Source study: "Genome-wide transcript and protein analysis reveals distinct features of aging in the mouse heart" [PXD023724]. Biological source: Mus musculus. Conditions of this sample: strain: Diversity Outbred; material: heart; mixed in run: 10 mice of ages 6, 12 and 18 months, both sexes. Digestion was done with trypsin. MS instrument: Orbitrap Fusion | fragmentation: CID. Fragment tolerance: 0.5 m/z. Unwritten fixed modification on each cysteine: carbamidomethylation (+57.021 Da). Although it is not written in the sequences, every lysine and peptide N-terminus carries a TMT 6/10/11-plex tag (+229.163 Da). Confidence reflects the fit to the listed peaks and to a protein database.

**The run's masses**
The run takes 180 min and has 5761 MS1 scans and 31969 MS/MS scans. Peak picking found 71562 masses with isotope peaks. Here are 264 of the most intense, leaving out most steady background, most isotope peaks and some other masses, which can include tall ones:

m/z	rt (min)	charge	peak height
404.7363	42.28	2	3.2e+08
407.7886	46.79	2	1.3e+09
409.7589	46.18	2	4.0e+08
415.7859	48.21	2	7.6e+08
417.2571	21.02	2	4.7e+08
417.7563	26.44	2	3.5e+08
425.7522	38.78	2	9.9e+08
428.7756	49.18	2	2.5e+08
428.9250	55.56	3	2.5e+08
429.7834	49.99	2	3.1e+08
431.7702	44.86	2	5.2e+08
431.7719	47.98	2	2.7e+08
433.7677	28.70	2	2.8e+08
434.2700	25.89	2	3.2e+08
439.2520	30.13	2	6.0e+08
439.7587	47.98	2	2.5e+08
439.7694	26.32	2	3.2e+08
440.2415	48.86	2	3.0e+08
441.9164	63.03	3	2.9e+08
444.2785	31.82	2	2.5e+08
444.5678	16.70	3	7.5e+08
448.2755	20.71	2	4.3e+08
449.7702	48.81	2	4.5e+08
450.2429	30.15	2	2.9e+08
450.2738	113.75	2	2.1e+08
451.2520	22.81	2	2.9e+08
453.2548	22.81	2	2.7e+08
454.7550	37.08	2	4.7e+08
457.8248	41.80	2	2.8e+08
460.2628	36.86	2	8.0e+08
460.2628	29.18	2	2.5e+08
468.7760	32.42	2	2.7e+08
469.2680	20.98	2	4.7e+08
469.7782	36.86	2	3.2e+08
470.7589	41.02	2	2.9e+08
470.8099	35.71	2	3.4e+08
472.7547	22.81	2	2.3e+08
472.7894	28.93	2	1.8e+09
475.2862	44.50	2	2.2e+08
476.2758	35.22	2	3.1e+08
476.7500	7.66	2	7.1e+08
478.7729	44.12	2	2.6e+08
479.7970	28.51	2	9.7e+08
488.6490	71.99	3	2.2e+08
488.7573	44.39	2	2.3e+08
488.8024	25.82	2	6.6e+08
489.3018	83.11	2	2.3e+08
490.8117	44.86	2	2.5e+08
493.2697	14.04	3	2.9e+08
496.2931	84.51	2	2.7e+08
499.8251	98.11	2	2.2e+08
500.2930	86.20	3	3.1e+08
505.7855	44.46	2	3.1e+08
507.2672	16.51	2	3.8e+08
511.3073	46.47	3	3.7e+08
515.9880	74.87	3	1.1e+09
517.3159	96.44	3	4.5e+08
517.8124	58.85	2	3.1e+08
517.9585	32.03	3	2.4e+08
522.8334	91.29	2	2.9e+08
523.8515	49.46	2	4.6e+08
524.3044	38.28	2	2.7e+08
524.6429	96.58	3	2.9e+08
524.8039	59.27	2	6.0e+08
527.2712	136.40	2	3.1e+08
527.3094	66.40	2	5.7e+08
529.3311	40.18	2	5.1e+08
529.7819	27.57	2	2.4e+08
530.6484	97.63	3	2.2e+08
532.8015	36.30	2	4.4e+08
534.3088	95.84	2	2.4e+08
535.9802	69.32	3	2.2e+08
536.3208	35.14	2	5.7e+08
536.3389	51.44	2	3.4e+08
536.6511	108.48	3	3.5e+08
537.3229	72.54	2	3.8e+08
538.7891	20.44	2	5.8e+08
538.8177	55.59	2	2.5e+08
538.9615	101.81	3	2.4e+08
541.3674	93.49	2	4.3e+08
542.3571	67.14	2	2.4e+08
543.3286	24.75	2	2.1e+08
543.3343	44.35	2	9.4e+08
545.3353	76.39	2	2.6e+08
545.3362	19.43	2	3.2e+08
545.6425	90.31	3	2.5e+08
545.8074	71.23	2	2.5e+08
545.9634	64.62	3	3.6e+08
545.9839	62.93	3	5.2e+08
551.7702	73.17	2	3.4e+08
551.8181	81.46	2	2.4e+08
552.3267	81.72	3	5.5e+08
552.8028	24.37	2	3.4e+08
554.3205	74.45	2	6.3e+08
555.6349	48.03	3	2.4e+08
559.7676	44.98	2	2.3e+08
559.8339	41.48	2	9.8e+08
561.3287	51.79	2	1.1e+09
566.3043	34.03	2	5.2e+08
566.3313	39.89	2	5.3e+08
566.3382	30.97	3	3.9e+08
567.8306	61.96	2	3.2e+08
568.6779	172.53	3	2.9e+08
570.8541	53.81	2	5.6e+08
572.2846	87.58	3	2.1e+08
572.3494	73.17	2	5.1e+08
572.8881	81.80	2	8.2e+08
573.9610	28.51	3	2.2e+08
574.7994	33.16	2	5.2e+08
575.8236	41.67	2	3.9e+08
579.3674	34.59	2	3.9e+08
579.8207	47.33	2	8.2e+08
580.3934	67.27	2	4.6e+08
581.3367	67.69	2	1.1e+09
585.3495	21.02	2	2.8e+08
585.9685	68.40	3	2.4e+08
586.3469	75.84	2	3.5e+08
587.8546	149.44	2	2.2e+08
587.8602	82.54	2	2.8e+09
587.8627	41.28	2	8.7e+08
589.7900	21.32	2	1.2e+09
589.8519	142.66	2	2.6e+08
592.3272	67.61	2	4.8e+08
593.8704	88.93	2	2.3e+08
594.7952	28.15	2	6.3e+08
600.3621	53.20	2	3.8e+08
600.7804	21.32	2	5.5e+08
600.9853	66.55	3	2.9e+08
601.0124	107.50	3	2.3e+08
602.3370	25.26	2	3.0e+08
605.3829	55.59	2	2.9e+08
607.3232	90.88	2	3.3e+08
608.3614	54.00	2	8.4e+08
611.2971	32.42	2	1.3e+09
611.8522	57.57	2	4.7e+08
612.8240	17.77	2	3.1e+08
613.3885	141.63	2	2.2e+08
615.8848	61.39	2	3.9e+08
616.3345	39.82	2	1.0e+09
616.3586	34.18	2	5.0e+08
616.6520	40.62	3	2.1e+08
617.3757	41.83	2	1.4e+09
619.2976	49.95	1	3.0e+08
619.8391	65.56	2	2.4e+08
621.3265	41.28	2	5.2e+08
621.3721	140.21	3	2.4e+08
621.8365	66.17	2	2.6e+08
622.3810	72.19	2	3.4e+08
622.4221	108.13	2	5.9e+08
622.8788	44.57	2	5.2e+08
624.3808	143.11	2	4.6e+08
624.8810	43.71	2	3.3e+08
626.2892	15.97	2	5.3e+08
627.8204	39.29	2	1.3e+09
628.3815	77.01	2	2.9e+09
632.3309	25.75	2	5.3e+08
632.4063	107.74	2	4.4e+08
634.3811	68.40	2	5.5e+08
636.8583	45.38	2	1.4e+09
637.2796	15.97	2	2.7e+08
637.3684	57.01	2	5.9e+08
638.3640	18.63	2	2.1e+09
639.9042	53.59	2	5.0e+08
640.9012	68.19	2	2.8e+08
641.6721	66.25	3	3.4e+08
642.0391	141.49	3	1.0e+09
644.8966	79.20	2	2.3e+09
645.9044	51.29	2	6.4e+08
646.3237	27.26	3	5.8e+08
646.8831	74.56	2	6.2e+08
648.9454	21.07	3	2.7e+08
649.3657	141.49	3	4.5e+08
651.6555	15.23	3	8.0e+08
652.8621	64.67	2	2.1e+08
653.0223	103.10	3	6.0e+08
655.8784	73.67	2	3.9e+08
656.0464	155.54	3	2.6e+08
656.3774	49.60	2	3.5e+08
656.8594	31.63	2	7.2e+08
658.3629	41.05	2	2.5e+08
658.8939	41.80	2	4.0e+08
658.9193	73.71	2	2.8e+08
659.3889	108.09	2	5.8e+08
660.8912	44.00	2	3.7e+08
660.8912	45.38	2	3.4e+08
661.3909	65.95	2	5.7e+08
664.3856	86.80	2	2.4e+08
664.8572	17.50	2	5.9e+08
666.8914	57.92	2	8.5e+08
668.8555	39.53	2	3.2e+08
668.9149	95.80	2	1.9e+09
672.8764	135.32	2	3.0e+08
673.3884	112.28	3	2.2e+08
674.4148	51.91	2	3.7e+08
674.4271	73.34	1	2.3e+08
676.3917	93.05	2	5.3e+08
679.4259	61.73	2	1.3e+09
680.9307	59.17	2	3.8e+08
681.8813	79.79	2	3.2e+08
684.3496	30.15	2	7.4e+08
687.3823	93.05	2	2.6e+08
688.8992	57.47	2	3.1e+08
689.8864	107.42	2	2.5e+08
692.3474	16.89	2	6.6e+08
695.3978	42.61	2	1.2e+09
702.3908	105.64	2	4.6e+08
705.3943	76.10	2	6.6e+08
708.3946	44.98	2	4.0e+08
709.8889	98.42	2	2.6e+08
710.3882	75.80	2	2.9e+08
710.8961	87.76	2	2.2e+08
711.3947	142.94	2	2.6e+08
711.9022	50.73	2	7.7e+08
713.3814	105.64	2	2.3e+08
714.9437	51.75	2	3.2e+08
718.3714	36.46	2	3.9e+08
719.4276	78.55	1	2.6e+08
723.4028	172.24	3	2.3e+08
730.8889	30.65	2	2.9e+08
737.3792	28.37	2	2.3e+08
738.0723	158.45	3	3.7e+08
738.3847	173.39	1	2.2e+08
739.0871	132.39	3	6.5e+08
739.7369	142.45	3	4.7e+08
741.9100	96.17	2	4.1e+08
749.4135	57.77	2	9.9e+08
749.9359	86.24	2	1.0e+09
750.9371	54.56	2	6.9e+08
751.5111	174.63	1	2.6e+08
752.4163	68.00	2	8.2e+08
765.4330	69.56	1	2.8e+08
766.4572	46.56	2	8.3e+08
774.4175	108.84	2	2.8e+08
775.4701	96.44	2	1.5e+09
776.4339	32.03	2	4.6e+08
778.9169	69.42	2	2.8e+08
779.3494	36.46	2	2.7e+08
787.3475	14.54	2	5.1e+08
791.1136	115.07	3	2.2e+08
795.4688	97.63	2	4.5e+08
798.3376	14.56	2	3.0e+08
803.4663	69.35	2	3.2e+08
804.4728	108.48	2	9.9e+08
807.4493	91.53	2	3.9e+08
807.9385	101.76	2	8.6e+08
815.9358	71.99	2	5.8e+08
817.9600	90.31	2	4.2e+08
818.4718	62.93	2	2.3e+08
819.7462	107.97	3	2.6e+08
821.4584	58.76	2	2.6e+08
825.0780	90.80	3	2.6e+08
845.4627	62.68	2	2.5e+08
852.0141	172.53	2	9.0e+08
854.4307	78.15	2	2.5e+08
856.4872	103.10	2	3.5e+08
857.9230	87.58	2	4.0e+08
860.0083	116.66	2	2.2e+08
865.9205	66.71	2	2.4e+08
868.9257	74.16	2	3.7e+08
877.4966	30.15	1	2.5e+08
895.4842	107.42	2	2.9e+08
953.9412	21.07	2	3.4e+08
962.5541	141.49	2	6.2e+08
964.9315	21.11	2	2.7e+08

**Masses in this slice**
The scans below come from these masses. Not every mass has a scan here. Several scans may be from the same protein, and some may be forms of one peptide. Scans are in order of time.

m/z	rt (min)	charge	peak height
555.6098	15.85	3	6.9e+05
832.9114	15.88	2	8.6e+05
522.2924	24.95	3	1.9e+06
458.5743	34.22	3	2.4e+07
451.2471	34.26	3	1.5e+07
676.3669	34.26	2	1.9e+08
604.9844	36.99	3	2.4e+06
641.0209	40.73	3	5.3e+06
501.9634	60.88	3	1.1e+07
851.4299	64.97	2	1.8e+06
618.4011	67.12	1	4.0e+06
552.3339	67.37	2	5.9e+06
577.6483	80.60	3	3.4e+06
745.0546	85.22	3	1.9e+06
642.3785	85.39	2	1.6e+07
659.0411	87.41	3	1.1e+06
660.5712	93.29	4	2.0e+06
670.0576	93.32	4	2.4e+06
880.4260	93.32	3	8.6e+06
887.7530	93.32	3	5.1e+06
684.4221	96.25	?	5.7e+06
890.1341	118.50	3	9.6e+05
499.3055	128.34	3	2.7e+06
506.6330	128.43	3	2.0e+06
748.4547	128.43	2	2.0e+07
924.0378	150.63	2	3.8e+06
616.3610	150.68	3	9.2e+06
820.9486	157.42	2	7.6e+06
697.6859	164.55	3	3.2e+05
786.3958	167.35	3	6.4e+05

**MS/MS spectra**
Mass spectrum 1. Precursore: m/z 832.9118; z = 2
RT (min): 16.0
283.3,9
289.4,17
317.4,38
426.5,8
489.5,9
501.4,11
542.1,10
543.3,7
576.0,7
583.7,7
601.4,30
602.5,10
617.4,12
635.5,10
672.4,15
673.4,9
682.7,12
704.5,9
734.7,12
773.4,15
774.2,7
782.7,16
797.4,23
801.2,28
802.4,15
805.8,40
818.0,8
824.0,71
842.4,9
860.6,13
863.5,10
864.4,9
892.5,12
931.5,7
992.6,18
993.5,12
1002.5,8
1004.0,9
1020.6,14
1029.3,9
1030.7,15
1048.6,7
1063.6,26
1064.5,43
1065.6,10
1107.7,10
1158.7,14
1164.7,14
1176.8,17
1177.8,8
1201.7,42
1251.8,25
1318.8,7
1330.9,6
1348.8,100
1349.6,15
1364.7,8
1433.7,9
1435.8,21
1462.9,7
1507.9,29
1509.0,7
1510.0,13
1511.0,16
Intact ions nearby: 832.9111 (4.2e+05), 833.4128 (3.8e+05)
Peak identities:
  1348.8 y14
  824.0 parent-H2O++
  805.8 y8
  317.4 b1
  1251.8 y13
  1176.8 b11
  289.4 a1
  773.4 b6
  1030.7 b9-H2O
  1349.6 y14 M+1
  1158.7 b11-H2O
  1020.6 y10
  1164.7 y12
  860.6 b7
  617.4 y6
  892.5 y9
  501.4 b3
  1107.7 y11
  704.5 y7
  842.4 b7-H2O
  489.5 y4
  1177.8 b11 M+1
  1002.5 y10-H2O
  1048.6 b9
  1462.9 a14
  1330.9 y14-H2O
ID: SPSGSQSTSGAWGAR (very high)
From: Cardiac-enriched FHL2-interacting protein (CEFIP, D3Z1D3)

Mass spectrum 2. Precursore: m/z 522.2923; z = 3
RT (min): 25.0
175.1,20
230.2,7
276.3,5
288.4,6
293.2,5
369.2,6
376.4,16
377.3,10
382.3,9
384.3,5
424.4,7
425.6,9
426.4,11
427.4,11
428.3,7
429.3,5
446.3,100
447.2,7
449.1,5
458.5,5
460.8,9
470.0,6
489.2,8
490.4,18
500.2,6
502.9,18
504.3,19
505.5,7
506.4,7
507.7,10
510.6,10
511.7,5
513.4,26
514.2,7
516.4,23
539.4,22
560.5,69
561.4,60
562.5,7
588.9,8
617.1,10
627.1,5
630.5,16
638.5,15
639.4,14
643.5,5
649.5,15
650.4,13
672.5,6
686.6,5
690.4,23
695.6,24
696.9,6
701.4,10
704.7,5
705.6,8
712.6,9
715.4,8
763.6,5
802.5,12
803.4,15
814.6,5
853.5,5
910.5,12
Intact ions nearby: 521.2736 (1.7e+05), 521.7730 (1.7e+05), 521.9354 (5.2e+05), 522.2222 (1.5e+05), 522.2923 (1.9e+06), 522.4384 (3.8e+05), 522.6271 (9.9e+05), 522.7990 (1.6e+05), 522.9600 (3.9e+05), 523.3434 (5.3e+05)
Peak identities:
  446.3 y4
  560.5 b8++
  561.4 y5
  690.4 y6
  516.4 parent-H2O+++
  539.4 b3-NH3
  175.1 y1
  502.9 b7++
  630.5 b10-H2O++
  638.5 b4-NH3
  910.5 y8
  712.6 b5
  588.9 b9++
  447.2 y4 M+1
  562.5 y5 M+1
  288.4 y2
  853.5 y7
ID: RAVVGYEDGTIR (very high)
From: Angio-associated migratory cell protein (Aamp, J3QN89)

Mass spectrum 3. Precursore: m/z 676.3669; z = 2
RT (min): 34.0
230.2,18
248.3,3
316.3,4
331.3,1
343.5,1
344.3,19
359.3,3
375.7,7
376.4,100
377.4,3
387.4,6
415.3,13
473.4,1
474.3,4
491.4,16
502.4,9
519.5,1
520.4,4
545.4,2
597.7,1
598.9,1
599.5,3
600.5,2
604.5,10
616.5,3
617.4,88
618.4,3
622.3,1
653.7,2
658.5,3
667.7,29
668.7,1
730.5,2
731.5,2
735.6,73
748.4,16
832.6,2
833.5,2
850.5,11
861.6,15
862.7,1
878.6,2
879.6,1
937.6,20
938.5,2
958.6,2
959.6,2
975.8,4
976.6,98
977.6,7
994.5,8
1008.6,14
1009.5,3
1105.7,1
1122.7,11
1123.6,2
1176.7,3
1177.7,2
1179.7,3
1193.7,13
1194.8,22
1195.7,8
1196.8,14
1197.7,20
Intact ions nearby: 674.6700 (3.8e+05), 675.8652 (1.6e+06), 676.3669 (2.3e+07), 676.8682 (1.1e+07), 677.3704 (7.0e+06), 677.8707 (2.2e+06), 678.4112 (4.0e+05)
Peak identities:
  376.4 y1
  976.6 b7
  617.4 b4
  735.6 y4
  667.7 parent-H2O++
  937.6 y6
  344.3 b1
  748.4 b5
  491.4 y2
  861.6 b6
  1008.6 y7
  415.3 b2
  850.5 y5
  604.5 y3
  502.4 b3
  977.6 b7 M+1
  387.4 a2
  316.3 a1
  618.4 b4 M+1
  1009.5 y7 M+1
  377.4 y1 M+1
  959.6 b7-NH3
  938.5 y6 M+1
  832.6 y5-H2O
  958.6 b7-H2O
  862.7 b6 M+1
ID: NASDMIDK (very high)
From: ATP synthase F(1) complex subunit gamma, mitochondrial (Atp5f1c, Q91VR2)

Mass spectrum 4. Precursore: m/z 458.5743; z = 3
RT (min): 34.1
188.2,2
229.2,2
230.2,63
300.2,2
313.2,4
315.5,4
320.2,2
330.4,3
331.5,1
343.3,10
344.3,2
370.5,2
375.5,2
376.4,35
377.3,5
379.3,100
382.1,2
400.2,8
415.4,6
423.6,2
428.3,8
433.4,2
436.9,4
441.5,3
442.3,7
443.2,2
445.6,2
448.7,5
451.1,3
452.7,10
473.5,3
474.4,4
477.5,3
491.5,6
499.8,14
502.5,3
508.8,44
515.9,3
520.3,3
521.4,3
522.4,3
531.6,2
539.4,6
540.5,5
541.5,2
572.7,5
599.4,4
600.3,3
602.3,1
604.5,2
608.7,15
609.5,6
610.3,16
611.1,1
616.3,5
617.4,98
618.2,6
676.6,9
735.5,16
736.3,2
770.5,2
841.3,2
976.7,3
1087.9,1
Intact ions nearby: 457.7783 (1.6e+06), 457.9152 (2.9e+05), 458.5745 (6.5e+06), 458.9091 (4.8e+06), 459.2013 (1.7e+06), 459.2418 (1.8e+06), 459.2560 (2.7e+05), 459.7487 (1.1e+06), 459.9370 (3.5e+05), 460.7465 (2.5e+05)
Peak identities: none made
ID: not identified

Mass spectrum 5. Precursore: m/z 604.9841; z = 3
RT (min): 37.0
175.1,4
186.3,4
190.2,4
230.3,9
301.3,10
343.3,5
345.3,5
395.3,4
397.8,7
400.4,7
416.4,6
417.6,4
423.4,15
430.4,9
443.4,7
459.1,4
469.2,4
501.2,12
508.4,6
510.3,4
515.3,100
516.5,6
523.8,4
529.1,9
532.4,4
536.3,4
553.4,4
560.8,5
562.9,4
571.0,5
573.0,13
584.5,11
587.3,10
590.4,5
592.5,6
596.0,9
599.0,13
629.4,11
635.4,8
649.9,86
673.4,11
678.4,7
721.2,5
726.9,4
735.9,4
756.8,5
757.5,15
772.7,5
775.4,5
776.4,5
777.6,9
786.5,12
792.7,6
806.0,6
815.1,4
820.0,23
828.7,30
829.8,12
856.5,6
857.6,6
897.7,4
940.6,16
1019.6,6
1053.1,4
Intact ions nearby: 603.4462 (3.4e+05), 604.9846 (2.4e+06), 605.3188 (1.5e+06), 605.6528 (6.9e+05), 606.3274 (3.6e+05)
Peak identities: none made
ID: no peptide assigned

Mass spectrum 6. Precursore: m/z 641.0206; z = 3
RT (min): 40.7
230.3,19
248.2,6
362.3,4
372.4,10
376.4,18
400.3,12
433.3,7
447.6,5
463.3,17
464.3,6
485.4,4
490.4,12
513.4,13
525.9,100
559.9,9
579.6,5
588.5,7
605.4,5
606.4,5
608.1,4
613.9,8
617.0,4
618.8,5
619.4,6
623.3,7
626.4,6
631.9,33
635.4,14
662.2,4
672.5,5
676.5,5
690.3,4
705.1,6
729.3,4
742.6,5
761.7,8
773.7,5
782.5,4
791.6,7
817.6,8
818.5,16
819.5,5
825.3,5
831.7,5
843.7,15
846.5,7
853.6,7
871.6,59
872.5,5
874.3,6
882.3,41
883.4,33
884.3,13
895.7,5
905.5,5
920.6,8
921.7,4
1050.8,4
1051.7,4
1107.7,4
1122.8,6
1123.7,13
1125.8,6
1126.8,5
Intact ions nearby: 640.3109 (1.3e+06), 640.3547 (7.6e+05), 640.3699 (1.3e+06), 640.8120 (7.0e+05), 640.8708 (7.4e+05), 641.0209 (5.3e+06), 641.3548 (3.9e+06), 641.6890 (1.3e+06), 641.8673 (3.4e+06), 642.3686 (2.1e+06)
Peak identities: none made
ID: no confident match

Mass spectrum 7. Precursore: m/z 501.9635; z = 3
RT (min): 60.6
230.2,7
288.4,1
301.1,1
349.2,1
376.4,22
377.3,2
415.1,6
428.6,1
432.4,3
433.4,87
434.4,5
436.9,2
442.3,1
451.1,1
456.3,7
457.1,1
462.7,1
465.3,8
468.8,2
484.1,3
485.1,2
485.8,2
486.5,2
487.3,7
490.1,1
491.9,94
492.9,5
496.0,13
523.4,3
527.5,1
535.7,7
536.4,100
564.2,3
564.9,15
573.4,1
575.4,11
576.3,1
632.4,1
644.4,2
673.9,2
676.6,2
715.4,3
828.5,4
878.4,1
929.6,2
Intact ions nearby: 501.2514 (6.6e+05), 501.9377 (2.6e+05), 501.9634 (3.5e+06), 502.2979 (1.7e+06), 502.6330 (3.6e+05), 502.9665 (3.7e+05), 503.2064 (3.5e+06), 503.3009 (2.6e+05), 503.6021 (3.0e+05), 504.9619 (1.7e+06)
Peak identities:
  536.4 b9++
  491.9 b8-H2O++
  433.4 y2
  376.4 y1
  564.9 b10++
  496.0 parent-H2O+++
  575.4 y4
  465.3 b7++
  487.3 y3-NH3
  415.1 b6++
  434.4 y2 M+1
  828.5 b6
  715.4 b5
  676.6 y5
  377.3 y1 M+1
  929.6 b7
  576.3 y4 M+1
ID: N[Deamidated]EVAALTAAGK (high)
From: ATP synthase F(1) complex subunit gamma, mitochondrial (Atp5f1c, Q91VR2)

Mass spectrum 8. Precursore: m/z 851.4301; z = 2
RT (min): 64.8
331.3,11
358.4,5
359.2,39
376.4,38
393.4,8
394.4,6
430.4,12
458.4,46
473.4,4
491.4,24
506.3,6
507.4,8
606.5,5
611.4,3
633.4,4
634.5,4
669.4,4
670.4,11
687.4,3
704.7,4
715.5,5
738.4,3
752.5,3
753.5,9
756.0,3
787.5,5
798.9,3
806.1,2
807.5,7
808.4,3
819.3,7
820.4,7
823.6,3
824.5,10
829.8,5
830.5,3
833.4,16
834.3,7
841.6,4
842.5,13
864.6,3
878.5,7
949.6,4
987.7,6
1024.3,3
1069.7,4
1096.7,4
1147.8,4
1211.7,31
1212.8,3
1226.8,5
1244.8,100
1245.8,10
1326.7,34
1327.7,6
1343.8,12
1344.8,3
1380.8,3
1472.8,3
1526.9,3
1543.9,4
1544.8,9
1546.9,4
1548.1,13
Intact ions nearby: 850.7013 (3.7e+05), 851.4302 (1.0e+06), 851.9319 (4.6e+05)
Peak identities:
  1244.8 y8
  458.4 b2
  359.2 b1
  376.4 y1
  1326.7 b9
  1211.7 b8
  491.4 y2
  842.5 parent-H2O++
  430.4 a2
  1343.8 y9
  331.3 a1
  1245.8 y8 M+1
  824.5 y5
  753.5 y4
  807.5 y5-NH3
  878.5 b5
  987.7 y6
  1327.7 b9 M+1
  715.5 b4
  606.5 y3
  1226.8 y8-H2O
  358.4 y1-H2O
  473.4 y2-H2O
  1147.8 y7
  1096.7 b7
  949.6 b6
  1344.8 y9 M+1
  808.4 y5-NH3 M+1
  1212.8 b8 M+1
  687.4 a4
ID: EVPCYAFDDK (very high)
From: Cation-independent mannose-6-phosphate receptor (Igf2r, Q07113)

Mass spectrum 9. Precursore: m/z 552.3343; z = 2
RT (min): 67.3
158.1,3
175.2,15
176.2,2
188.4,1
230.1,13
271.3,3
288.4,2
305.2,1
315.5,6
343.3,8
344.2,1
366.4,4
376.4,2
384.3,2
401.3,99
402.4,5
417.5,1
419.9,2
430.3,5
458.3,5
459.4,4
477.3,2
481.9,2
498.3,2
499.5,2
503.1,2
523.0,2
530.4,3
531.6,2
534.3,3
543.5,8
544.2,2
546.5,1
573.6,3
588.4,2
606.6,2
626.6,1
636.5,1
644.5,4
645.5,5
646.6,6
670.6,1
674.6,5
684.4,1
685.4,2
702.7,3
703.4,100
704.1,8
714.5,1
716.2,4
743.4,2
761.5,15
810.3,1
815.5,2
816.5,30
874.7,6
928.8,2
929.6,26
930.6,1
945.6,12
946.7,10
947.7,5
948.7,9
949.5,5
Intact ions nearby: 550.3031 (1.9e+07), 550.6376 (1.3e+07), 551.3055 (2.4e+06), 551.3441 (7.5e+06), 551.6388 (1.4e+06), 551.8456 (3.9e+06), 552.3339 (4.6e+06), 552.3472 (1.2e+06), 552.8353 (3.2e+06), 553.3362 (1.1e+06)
Peak identities:
  703.4 b5
  401.3 y3
  816.5 b6
  929.6 b7
  175.2 y1
  761.5 y7
  543.5 parent-H2O++
  343.3 b1
  315.5 a1
  430.3 b2
  674.6 y6
  158.1 y1-NH3
  271.3 y2-NH3
  288.4 y2
  685.4 b5-H2O
  384.3 y3-NH3
  588.4 b4
  743.4 y7-H2O
  930.6 b7 M+1
ID: LSTGDLLR (very high)
From: Adenylate kinase isoenzyme 1 (Ak1, Q9R0Y5)

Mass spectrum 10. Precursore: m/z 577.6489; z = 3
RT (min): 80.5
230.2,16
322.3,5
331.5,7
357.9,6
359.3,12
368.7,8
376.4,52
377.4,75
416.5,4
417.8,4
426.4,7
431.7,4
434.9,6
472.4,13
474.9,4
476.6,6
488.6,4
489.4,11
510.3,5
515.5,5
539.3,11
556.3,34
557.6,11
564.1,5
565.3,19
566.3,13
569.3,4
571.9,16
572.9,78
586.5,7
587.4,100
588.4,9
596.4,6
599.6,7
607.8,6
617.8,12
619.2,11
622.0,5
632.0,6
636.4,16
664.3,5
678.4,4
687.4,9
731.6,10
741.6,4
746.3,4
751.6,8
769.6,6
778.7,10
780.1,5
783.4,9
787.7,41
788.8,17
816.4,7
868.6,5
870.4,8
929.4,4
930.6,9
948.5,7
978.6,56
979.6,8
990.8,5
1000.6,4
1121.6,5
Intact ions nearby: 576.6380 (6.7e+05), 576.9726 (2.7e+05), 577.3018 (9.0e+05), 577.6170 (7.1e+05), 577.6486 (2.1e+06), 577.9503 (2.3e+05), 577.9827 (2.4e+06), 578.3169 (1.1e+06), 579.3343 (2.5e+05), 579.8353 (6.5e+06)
Peak identities:
  587.4 b3
  572.9 y7++
  376.4 y1
  571.9 parent-H2O+++
  472.4 b2
  359.3 b1
  489.4 y2
  731.6 y4
  588.4 b3 M+1
  599.6 y3-H2O
  434.9 y5++
  868.6 y5
  1000.6 b6
ID: ELDLYDNQIK + a sodium ion in place of a proton (+21.982 Da) (site open) (high)
From: Protein phosphatase 1 regulatory subunit 7 (Ppp1r7, Q3UM45)

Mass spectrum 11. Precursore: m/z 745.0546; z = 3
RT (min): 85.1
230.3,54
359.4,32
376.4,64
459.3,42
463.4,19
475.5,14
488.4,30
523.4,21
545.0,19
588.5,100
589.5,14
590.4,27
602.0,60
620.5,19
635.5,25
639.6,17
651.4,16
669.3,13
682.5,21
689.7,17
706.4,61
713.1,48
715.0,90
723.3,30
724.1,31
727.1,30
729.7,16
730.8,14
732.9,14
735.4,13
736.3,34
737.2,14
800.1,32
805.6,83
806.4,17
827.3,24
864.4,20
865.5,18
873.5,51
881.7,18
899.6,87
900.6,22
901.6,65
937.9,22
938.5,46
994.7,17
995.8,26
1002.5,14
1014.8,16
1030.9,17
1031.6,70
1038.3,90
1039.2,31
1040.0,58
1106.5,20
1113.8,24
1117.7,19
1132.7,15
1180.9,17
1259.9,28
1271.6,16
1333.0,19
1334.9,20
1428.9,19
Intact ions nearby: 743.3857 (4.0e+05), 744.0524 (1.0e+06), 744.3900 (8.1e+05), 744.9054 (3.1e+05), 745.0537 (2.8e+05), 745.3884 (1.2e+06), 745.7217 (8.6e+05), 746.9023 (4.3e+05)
Peak identities: none made
ID: no reliable match

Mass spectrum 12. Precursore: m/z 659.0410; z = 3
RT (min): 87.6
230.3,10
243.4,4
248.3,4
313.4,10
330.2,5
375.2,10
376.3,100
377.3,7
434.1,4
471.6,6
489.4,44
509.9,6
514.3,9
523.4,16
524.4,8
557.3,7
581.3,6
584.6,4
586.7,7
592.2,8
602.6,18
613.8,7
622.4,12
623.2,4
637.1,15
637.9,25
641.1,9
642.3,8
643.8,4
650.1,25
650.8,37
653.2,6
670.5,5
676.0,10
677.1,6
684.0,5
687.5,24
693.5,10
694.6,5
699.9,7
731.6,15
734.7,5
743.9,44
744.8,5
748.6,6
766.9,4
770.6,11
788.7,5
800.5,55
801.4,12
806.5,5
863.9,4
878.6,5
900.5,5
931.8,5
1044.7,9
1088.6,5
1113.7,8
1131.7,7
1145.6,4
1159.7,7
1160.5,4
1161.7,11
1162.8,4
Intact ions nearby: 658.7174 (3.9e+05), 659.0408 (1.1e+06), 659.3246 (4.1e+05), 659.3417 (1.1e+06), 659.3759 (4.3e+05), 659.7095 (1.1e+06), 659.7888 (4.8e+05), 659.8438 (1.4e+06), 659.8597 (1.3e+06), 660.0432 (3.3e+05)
Peak identities:
  376.3 y1
  800.5 b13++
  489.4 y2
  743.9 b12++
  687.5 b11++
  602.6 y3
  731.6 y4
  1044.7 b8
  1113.7 b9-H2O
  377.3 y1 M+1
  1131.7 b9
  931.8 y6
  584.6 y3-H2O
ID: AGEQQETASLELLK (very high)
From: Nuclear mitotic apparatus protein 1 (Numa1, E9Q7G0)

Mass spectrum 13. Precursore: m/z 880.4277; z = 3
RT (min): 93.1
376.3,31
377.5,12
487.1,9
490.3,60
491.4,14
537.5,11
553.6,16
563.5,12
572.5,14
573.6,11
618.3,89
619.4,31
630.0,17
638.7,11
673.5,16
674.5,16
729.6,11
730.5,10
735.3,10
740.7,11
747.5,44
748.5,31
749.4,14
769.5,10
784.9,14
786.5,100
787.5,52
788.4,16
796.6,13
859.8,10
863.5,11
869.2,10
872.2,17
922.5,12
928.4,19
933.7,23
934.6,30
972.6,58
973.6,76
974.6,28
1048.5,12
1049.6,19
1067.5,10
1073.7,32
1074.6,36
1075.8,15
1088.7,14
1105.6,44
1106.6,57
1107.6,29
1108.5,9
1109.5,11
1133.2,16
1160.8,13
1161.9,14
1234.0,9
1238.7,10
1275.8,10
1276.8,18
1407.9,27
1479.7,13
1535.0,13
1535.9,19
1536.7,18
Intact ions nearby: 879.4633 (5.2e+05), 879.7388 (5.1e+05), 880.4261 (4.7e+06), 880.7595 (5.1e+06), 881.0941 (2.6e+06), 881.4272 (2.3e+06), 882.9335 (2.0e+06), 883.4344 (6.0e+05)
Peak identities:
  786.5 b5
  618.3 y3
  490.3 y2
  972.6 b6
  787.5 b5 M+1
  1105.6 y8
  747.5 y4
  1073.7 b7
  376.3 y1
  619.4 y3 M+1
  933.7 y6
  673.5 b4
  553.6 y8++
  572.5 b3
  491.4 y2 M+1
  796.6 b12++
  1160.8 b8
  1479.7 y11
  1048.5 y7
  740.7 y11++
  1275.8 b9
  769.5 b5-NH3
ID: DNLTLWTSDMQGDGEEQNK (very high)
From: 14-3-3 protein epsilon (Ywhae, P62259)

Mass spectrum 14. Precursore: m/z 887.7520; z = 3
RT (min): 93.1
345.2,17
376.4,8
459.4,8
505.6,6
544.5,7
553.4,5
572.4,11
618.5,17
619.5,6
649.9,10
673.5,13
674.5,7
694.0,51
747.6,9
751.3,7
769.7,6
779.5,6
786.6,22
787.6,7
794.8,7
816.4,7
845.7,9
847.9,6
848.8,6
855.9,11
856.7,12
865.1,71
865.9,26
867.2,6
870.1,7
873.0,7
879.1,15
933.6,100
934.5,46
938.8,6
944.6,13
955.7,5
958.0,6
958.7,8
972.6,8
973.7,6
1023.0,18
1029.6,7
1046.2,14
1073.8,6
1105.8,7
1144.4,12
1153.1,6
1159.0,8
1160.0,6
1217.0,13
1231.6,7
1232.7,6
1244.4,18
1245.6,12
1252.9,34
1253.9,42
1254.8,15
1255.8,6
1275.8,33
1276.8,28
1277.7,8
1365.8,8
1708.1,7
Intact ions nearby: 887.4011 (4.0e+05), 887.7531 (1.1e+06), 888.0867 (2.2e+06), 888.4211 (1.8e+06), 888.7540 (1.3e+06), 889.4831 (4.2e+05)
Peak identities: none made
ID: no peptide assigned

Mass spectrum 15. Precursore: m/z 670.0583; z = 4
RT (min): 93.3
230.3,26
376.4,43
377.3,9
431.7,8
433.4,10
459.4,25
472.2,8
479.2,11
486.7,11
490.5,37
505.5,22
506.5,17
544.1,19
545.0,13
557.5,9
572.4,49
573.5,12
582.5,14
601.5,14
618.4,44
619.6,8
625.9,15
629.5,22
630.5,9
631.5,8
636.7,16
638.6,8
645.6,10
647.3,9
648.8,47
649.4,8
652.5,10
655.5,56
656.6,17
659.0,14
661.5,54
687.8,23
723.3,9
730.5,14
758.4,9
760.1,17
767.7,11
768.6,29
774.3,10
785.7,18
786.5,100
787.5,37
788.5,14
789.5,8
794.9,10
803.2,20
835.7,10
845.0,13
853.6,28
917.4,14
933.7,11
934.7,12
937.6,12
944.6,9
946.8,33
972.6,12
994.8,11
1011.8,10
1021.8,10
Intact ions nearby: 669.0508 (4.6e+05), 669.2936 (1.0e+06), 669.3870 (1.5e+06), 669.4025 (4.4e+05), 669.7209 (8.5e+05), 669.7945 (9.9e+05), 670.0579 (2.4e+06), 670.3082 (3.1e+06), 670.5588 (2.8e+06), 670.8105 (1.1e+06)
Compared with scan 13, the neutral mass is about 37.94 Da heavier. The peaks in common include scan 13's b3, b5, b6, y1, y2 and y3.
Peak identities:
  786.5 b5
  655.5 b4-H2O
  572.4 b3
  618.4 y3
  376.4 y1
  490.5 y2
  787.5 b5 M+1
  946.8 y14++ or b15++
  853.6 y13++
  459.4 b2
  803.2 y12++
  656.6 b4-H2O M+1
  636.7 y9++
  601.5 y3-NH3
  972.6 b6
  573.5 b3 M+1
  377.3 y1 M+1
  944.6 a6
  638.6 b9++
  619.6 y3 M+1
ID: DNLTLWTSDMQGDGEEQNK, carrying a calcium ion in place of two protons (+37.947 Da) at an undetermined site (high)
From: 14-3-3 protein epsilon (Ywhae, P62259)

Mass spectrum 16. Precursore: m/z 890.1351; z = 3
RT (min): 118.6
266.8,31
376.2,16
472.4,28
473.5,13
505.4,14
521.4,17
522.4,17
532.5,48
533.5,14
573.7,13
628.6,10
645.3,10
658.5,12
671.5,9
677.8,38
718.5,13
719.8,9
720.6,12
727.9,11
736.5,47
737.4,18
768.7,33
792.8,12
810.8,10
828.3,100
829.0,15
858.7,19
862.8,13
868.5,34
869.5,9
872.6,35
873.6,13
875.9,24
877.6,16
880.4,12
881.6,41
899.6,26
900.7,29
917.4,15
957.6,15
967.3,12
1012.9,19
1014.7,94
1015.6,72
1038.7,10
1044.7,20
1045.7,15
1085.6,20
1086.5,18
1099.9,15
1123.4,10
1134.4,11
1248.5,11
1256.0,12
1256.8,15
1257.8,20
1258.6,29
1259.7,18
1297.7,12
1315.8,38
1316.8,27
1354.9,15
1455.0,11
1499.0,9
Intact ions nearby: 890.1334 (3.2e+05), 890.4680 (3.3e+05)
Peak identities:
  828.3 y12++
  1014.7 b6
  1015.6 b6 M+1
  532.5 y2
  736.5 b4
  881.6 b5-H2O
  1315.8 b9
  677.8 y9++
  266.8 y2++
  472.4 b2
  1316.8 b9 M+1
  899.6 b5
  1085.6 b7
  1044.7 y6
  737.4 b4 M+1
  1256.8 y8
  1045.7 y6 M+1
  957.6 y5
  533.5 y2 M+1
  718.5 b4-H2O
  967.3 y14++
  1297.7 b9-H2O
  792.8 y11++
  658.5 b9++
  645.3 y14+++
ID: LETYYN[Deamidated]ATEPVISFYDKR (very high)
From: Adenylate kinase isoenzyme 1 (Ak1, Q9R0Y5)

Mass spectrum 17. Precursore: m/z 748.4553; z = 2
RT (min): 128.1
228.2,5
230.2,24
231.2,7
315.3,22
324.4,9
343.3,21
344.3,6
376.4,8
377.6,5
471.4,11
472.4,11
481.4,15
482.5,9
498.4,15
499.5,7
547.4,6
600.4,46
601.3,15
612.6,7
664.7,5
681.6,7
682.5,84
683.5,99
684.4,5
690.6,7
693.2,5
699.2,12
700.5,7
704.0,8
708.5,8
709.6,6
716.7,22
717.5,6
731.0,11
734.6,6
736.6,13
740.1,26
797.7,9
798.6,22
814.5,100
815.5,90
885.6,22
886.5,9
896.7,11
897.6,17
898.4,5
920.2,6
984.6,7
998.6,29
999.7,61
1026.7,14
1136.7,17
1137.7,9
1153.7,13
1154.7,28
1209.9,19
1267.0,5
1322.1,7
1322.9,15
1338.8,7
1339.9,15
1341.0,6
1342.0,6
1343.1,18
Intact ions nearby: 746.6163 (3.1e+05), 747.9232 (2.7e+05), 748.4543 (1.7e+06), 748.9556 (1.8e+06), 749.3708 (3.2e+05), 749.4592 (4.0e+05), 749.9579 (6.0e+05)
Peak identities:
  814.5 b5
  682.5 y6
  600.4 b3
  998.6 b7
  885.6 b6
  315.3 a1
  343.3 b1
  1136.7 y10-NH3
  601.3 b3 M+1
  498.4 y4
  481.4 y4-NH3
  1153.7 y10
  896.7 y8
  471.4 b2
  797.7 y7
  1137.7 y10-NH3 M+1
  886.5 b6 M+1
  681.6 b4-H2O
ID: IQEVDALPILR (very high)
From: Amino acid permease/ SLC12A domain-containing protein (Q8C6Y2)

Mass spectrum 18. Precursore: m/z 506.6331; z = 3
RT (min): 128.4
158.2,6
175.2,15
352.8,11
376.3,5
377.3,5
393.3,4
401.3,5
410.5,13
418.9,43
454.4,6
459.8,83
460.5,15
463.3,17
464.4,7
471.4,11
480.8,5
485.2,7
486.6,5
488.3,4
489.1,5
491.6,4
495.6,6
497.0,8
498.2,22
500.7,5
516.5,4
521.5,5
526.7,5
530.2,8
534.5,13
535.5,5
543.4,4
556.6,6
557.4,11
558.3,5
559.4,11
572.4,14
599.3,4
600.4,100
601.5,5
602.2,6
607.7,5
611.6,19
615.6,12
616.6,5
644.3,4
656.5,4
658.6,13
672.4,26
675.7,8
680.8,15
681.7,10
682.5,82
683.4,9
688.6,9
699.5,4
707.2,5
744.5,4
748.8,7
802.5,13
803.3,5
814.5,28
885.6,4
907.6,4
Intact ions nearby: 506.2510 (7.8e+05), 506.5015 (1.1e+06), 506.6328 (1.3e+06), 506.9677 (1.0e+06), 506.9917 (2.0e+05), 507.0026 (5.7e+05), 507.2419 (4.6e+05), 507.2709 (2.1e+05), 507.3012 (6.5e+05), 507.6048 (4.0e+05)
Peak identities: none made
ID: unassigned

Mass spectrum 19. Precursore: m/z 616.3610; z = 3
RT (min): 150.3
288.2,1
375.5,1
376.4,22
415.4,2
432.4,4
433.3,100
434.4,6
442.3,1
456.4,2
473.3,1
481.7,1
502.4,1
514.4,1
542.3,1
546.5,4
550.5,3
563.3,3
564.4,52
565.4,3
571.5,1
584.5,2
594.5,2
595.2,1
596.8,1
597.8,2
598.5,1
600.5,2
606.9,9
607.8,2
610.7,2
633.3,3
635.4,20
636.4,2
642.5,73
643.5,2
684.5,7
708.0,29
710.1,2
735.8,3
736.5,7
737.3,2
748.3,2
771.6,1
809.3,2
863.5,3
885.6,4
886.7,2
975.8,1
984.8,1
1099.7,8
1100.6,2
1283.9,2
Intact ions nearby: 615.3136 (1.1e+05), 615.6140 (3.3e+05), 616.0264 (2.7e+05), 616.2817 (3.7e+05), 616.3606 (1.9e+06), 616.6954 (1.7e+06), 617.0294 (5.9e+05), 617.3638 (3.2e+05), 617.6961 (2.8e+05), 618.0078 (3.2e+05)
Peak identities:
  433.3 y2
  642.5 b10++
  564.4 y3
  708.0 b11++
  376.4 y1
  635.4 y4
  606.9 b9++
  1099.7 b8
  736.5 b12++
  684.5 b4
  885.6 b6
  546.5 y3-H2O
  432.4 y6++
  565.4 y3 M+1
  863.5 y6
  633.3 b10-H2O++
  550.5 b8++
  415.4 y2-H2O
  1100.6 b8 M+1
  636.4 y4 M+1
  1283.9 b10
  886.7 b6 M+1
ID: ILDISNVDLAMGK (very high)
From: Mitochondrial import inner membrane translocase subunit TIM44 (Timm44, O35857)

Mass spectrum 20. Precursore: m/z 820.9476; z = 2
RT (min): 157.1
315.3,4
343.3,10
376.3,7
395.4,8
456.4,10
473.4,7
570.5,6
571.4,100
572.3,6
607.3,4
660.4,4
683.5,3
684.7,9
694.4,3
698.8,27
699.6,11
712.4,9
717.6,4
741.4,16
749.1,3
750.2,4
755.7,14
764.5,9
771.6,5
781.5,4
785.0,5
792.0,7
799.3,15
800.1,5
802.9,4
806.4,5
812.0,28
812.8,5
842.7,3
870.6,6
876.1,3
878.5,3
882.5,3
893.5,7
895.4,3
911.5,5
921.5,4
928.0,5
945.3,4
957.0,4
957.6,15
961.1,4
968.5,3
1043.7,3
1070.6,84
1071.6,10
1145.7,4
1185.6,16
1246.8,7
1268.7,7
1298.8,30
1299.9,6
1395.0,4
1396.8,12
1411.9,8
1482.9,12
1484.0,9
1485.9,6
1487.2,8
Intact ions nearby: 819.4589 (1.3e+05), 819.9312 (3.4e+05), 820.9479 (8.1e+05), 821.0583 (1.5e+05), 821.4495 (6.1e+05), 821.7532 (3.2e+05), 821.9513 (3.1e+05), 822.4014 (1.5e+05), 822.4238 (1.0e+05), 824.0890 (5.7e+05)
Peak identities:
  571.4 b3
  1070.6 y10
  1298.8 y12
  812.0 parent-H2O++
  1185.6 y11
  957.6 y9
  799.3 y7
  1396.8 b11
  456.4 b2
  1071.6 y10 M+1
  343.3 b1
  684.7 b4
  712.4 y6
  1268.7 b10
  870.6 y8
  572.3 b3 M+1
  1299.9 y12 M+1
  771.6 b5
  911.5 b7-H2O
  315.3 a1
  607.3 y5-H2O
  781.5 y7-H2O
  842.7 b6
  694.4 y6-H2O
ID: LLDISASSTEQIL with a sodium ion in place of a proton (+21.982 Da); the site is not settled (high)
From: Mitochondrial import inner membrane translocase subunit TIM44 (Timm44, O35857)

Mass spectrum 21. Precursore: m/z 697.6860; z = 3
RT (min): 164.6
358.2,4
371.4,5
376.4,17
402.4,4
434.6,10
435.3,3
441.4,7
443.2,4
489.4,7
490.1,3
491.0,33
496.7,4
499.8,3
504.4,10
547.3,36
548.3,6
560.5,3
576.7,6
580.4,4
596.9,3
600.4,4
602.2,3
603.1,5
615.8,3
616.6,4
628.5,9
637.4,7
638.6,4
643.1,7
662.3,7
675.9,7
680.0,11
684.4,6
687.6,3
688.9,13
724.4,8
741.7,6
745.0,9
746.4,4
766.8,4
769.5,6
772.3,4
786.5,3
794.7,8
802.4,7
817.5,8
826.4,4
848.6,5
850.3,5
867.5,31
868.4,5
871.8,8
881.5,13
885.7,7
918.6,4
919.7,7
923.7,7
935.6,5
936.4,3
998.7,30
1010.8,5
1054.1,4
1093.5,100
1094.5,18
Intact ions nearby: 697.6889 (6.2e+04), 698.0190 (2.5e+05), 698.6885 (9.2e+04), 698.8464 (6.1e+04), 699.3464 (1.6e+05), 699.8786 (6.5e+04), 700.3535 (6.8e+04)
Peak identities:
  1093.5 y9
  547.3 y9++
  491.0 b8-H2O++
  867.5 b7-H2O
  998.7 b8
  1094.5 y9 M+1
  881.5 y7
  628.5 b4
  817.5 y15-H2O++
  675.9 y12++
  637.4 y5
  868.4 b7-H2O M+1
  826.4 y15++
  580.4 y4
ID: LPGMIGSLPDPFGEEM[Oxidation]R (very high)
From: Acid ceramidase (Asah1, Q9WV54)

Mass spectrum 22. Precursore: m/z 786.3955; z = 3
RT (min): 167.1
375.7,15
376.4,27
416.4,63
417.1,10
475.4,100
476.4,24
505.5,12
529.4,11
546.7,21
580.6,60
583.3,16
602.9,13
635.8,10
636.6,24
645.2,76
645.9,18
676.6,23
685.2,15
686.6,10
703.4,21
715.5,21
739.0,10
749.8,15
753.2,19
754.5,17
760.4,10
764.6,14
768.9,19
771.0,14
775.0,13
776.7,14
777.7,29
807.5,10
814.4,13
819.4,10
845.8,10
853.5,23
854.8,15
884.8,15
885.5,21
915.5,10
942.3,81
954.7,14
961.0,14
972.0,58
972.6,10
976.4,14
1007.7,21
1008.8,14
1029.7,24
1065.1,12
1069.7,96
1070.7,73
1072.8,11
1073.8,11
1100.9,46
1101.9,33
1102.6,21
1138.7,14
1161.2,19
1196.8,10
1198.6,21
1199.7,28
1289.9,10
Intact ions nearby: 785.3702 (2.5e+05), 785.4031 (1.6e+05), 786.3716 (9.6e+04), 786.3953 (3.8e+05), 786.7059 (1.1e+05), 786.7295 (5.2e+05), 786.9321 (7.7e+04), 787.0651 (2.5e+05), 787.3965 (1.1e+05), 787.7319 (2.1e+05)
Peak identities:
  475.4 y2
  1069.7 b7
  942.3 b14++
  645.2 y9++
  1070.7 b7 M+1
  416.4 b2
  580.6 y8++
  972.0 y14++
  376.4 y1
  476.4 y2 M+1
  676.6 b4
  1198.6 b8
  954.7 b6
  529.4 b3
  807.5 b5
ID: ADIFMFDEPSSYLDVK + a sodium ion in place of a proton (+21.982 Da) (site open) (high)
From: ATP-binding cassette sub-family E member 1 (Abce1, P61222)

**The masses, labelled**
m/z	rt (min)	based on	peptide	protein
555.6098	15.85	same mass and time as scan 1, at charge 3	SPSGSQSTSGAWGAR	CEFIP
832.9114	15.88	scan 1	SPSGSQSTSGAWGAR	CEFIP
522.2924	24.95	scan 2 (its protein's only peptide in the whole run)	RAVVGYEDGTIR	Aamp (rests on one peptide)
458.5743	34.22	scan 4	not assigned	-
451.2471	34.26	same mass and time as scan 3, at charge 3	NASDMIDK	Atp5f1c
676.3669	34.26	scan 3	NASDMIDK	Atp5f1c
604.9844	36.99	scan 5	not assigned	-
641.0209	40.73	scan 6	not assigned	-
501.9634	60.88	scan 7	N[Deamidated]EVAALTAAGK	Atp5f1c
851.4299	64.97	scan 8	EVPCYAFDDK	Igf2r
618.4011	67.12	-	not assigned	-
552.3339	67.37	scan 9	LSTGDLLR	Ak1
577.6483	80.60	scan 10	ELDLYDNQIK + a sodium ion in place of a proton (+21.982 Da) (site open)	Ppp1r7
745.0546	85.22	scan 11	not assigned	-
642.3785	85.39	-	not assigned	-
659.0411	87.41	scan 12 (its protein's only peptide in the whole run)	AGEQQETASLELLK	Numa1 (rests on one peptide)
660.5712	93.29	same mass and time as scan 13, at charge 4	DNLTLWTSDMQGDGEEQNK	Ywhae
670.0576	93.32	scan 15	DNLTLWTSDMQGDGEEQNK plus a calcium ion in place of two protons (+37.947 Da), site not determined	Ywhae
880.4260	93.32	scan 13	DNLTLWTSDMQGDGEEQNK	Ywhae
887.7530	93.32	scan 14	not assigned	-
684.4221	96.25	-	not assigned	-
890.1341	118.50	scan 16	LETYYN[Deamidated]ATEPVISFYDKR	Ak1
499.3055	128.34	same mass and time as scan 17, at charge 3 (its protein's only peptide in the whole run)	IQEVDALPILR	Amino acid permease/ SLC12A domain-containing protein (Q8C6Y2) (rests on one peptide)
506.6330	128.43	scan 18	not assigned	-
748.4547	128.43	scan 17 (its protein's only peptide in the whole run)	IQEVDALPILR	Amino acid permease/ SLC12A domain-containing protein (Q8C6Y2) (rests on one peptide)
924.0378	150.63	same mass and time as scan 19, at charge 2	ILDISNVDLAMGK	Timm44
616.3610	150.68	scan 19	ILDISNVDLAMGK	Timm44
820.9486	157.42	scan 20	LLDISASSTEQIL and a sodium ion in place of a proton (+21.982 Da), position not fixed by the fragments	Timm44
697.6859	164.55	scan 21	LPGMIGSLPDPFGEEM[Oxidation]R	Asah1
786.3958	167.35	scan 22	ADIFMFDEPSSYLDVK with a sodium ion in place of a proton (+21.982 Da) (unlocalised)	Abce1

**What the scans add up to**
- Scans 3 and 7: 2 peptides of ATP synthase F(1) complex subunit gamma, mitochondrial (Atp5f1c, Q91VR2). These scans cover residues 116-126 and 263-270 of its 298 residues.
- Scans 9 and 16: 2 peptides of Adenylate kinase isoenzyme 1 (Ak1, Q9R0Y5). These scans cover residues 37-44 and 150-167 of its 194 residues.
- Scans 19 and 20: 2 peptides of Mitochondrial import inner membrane translocase subunit TIM44 (Timm44, O35857). These scans cover residues 369-381 and 440-452 of its 452 residues.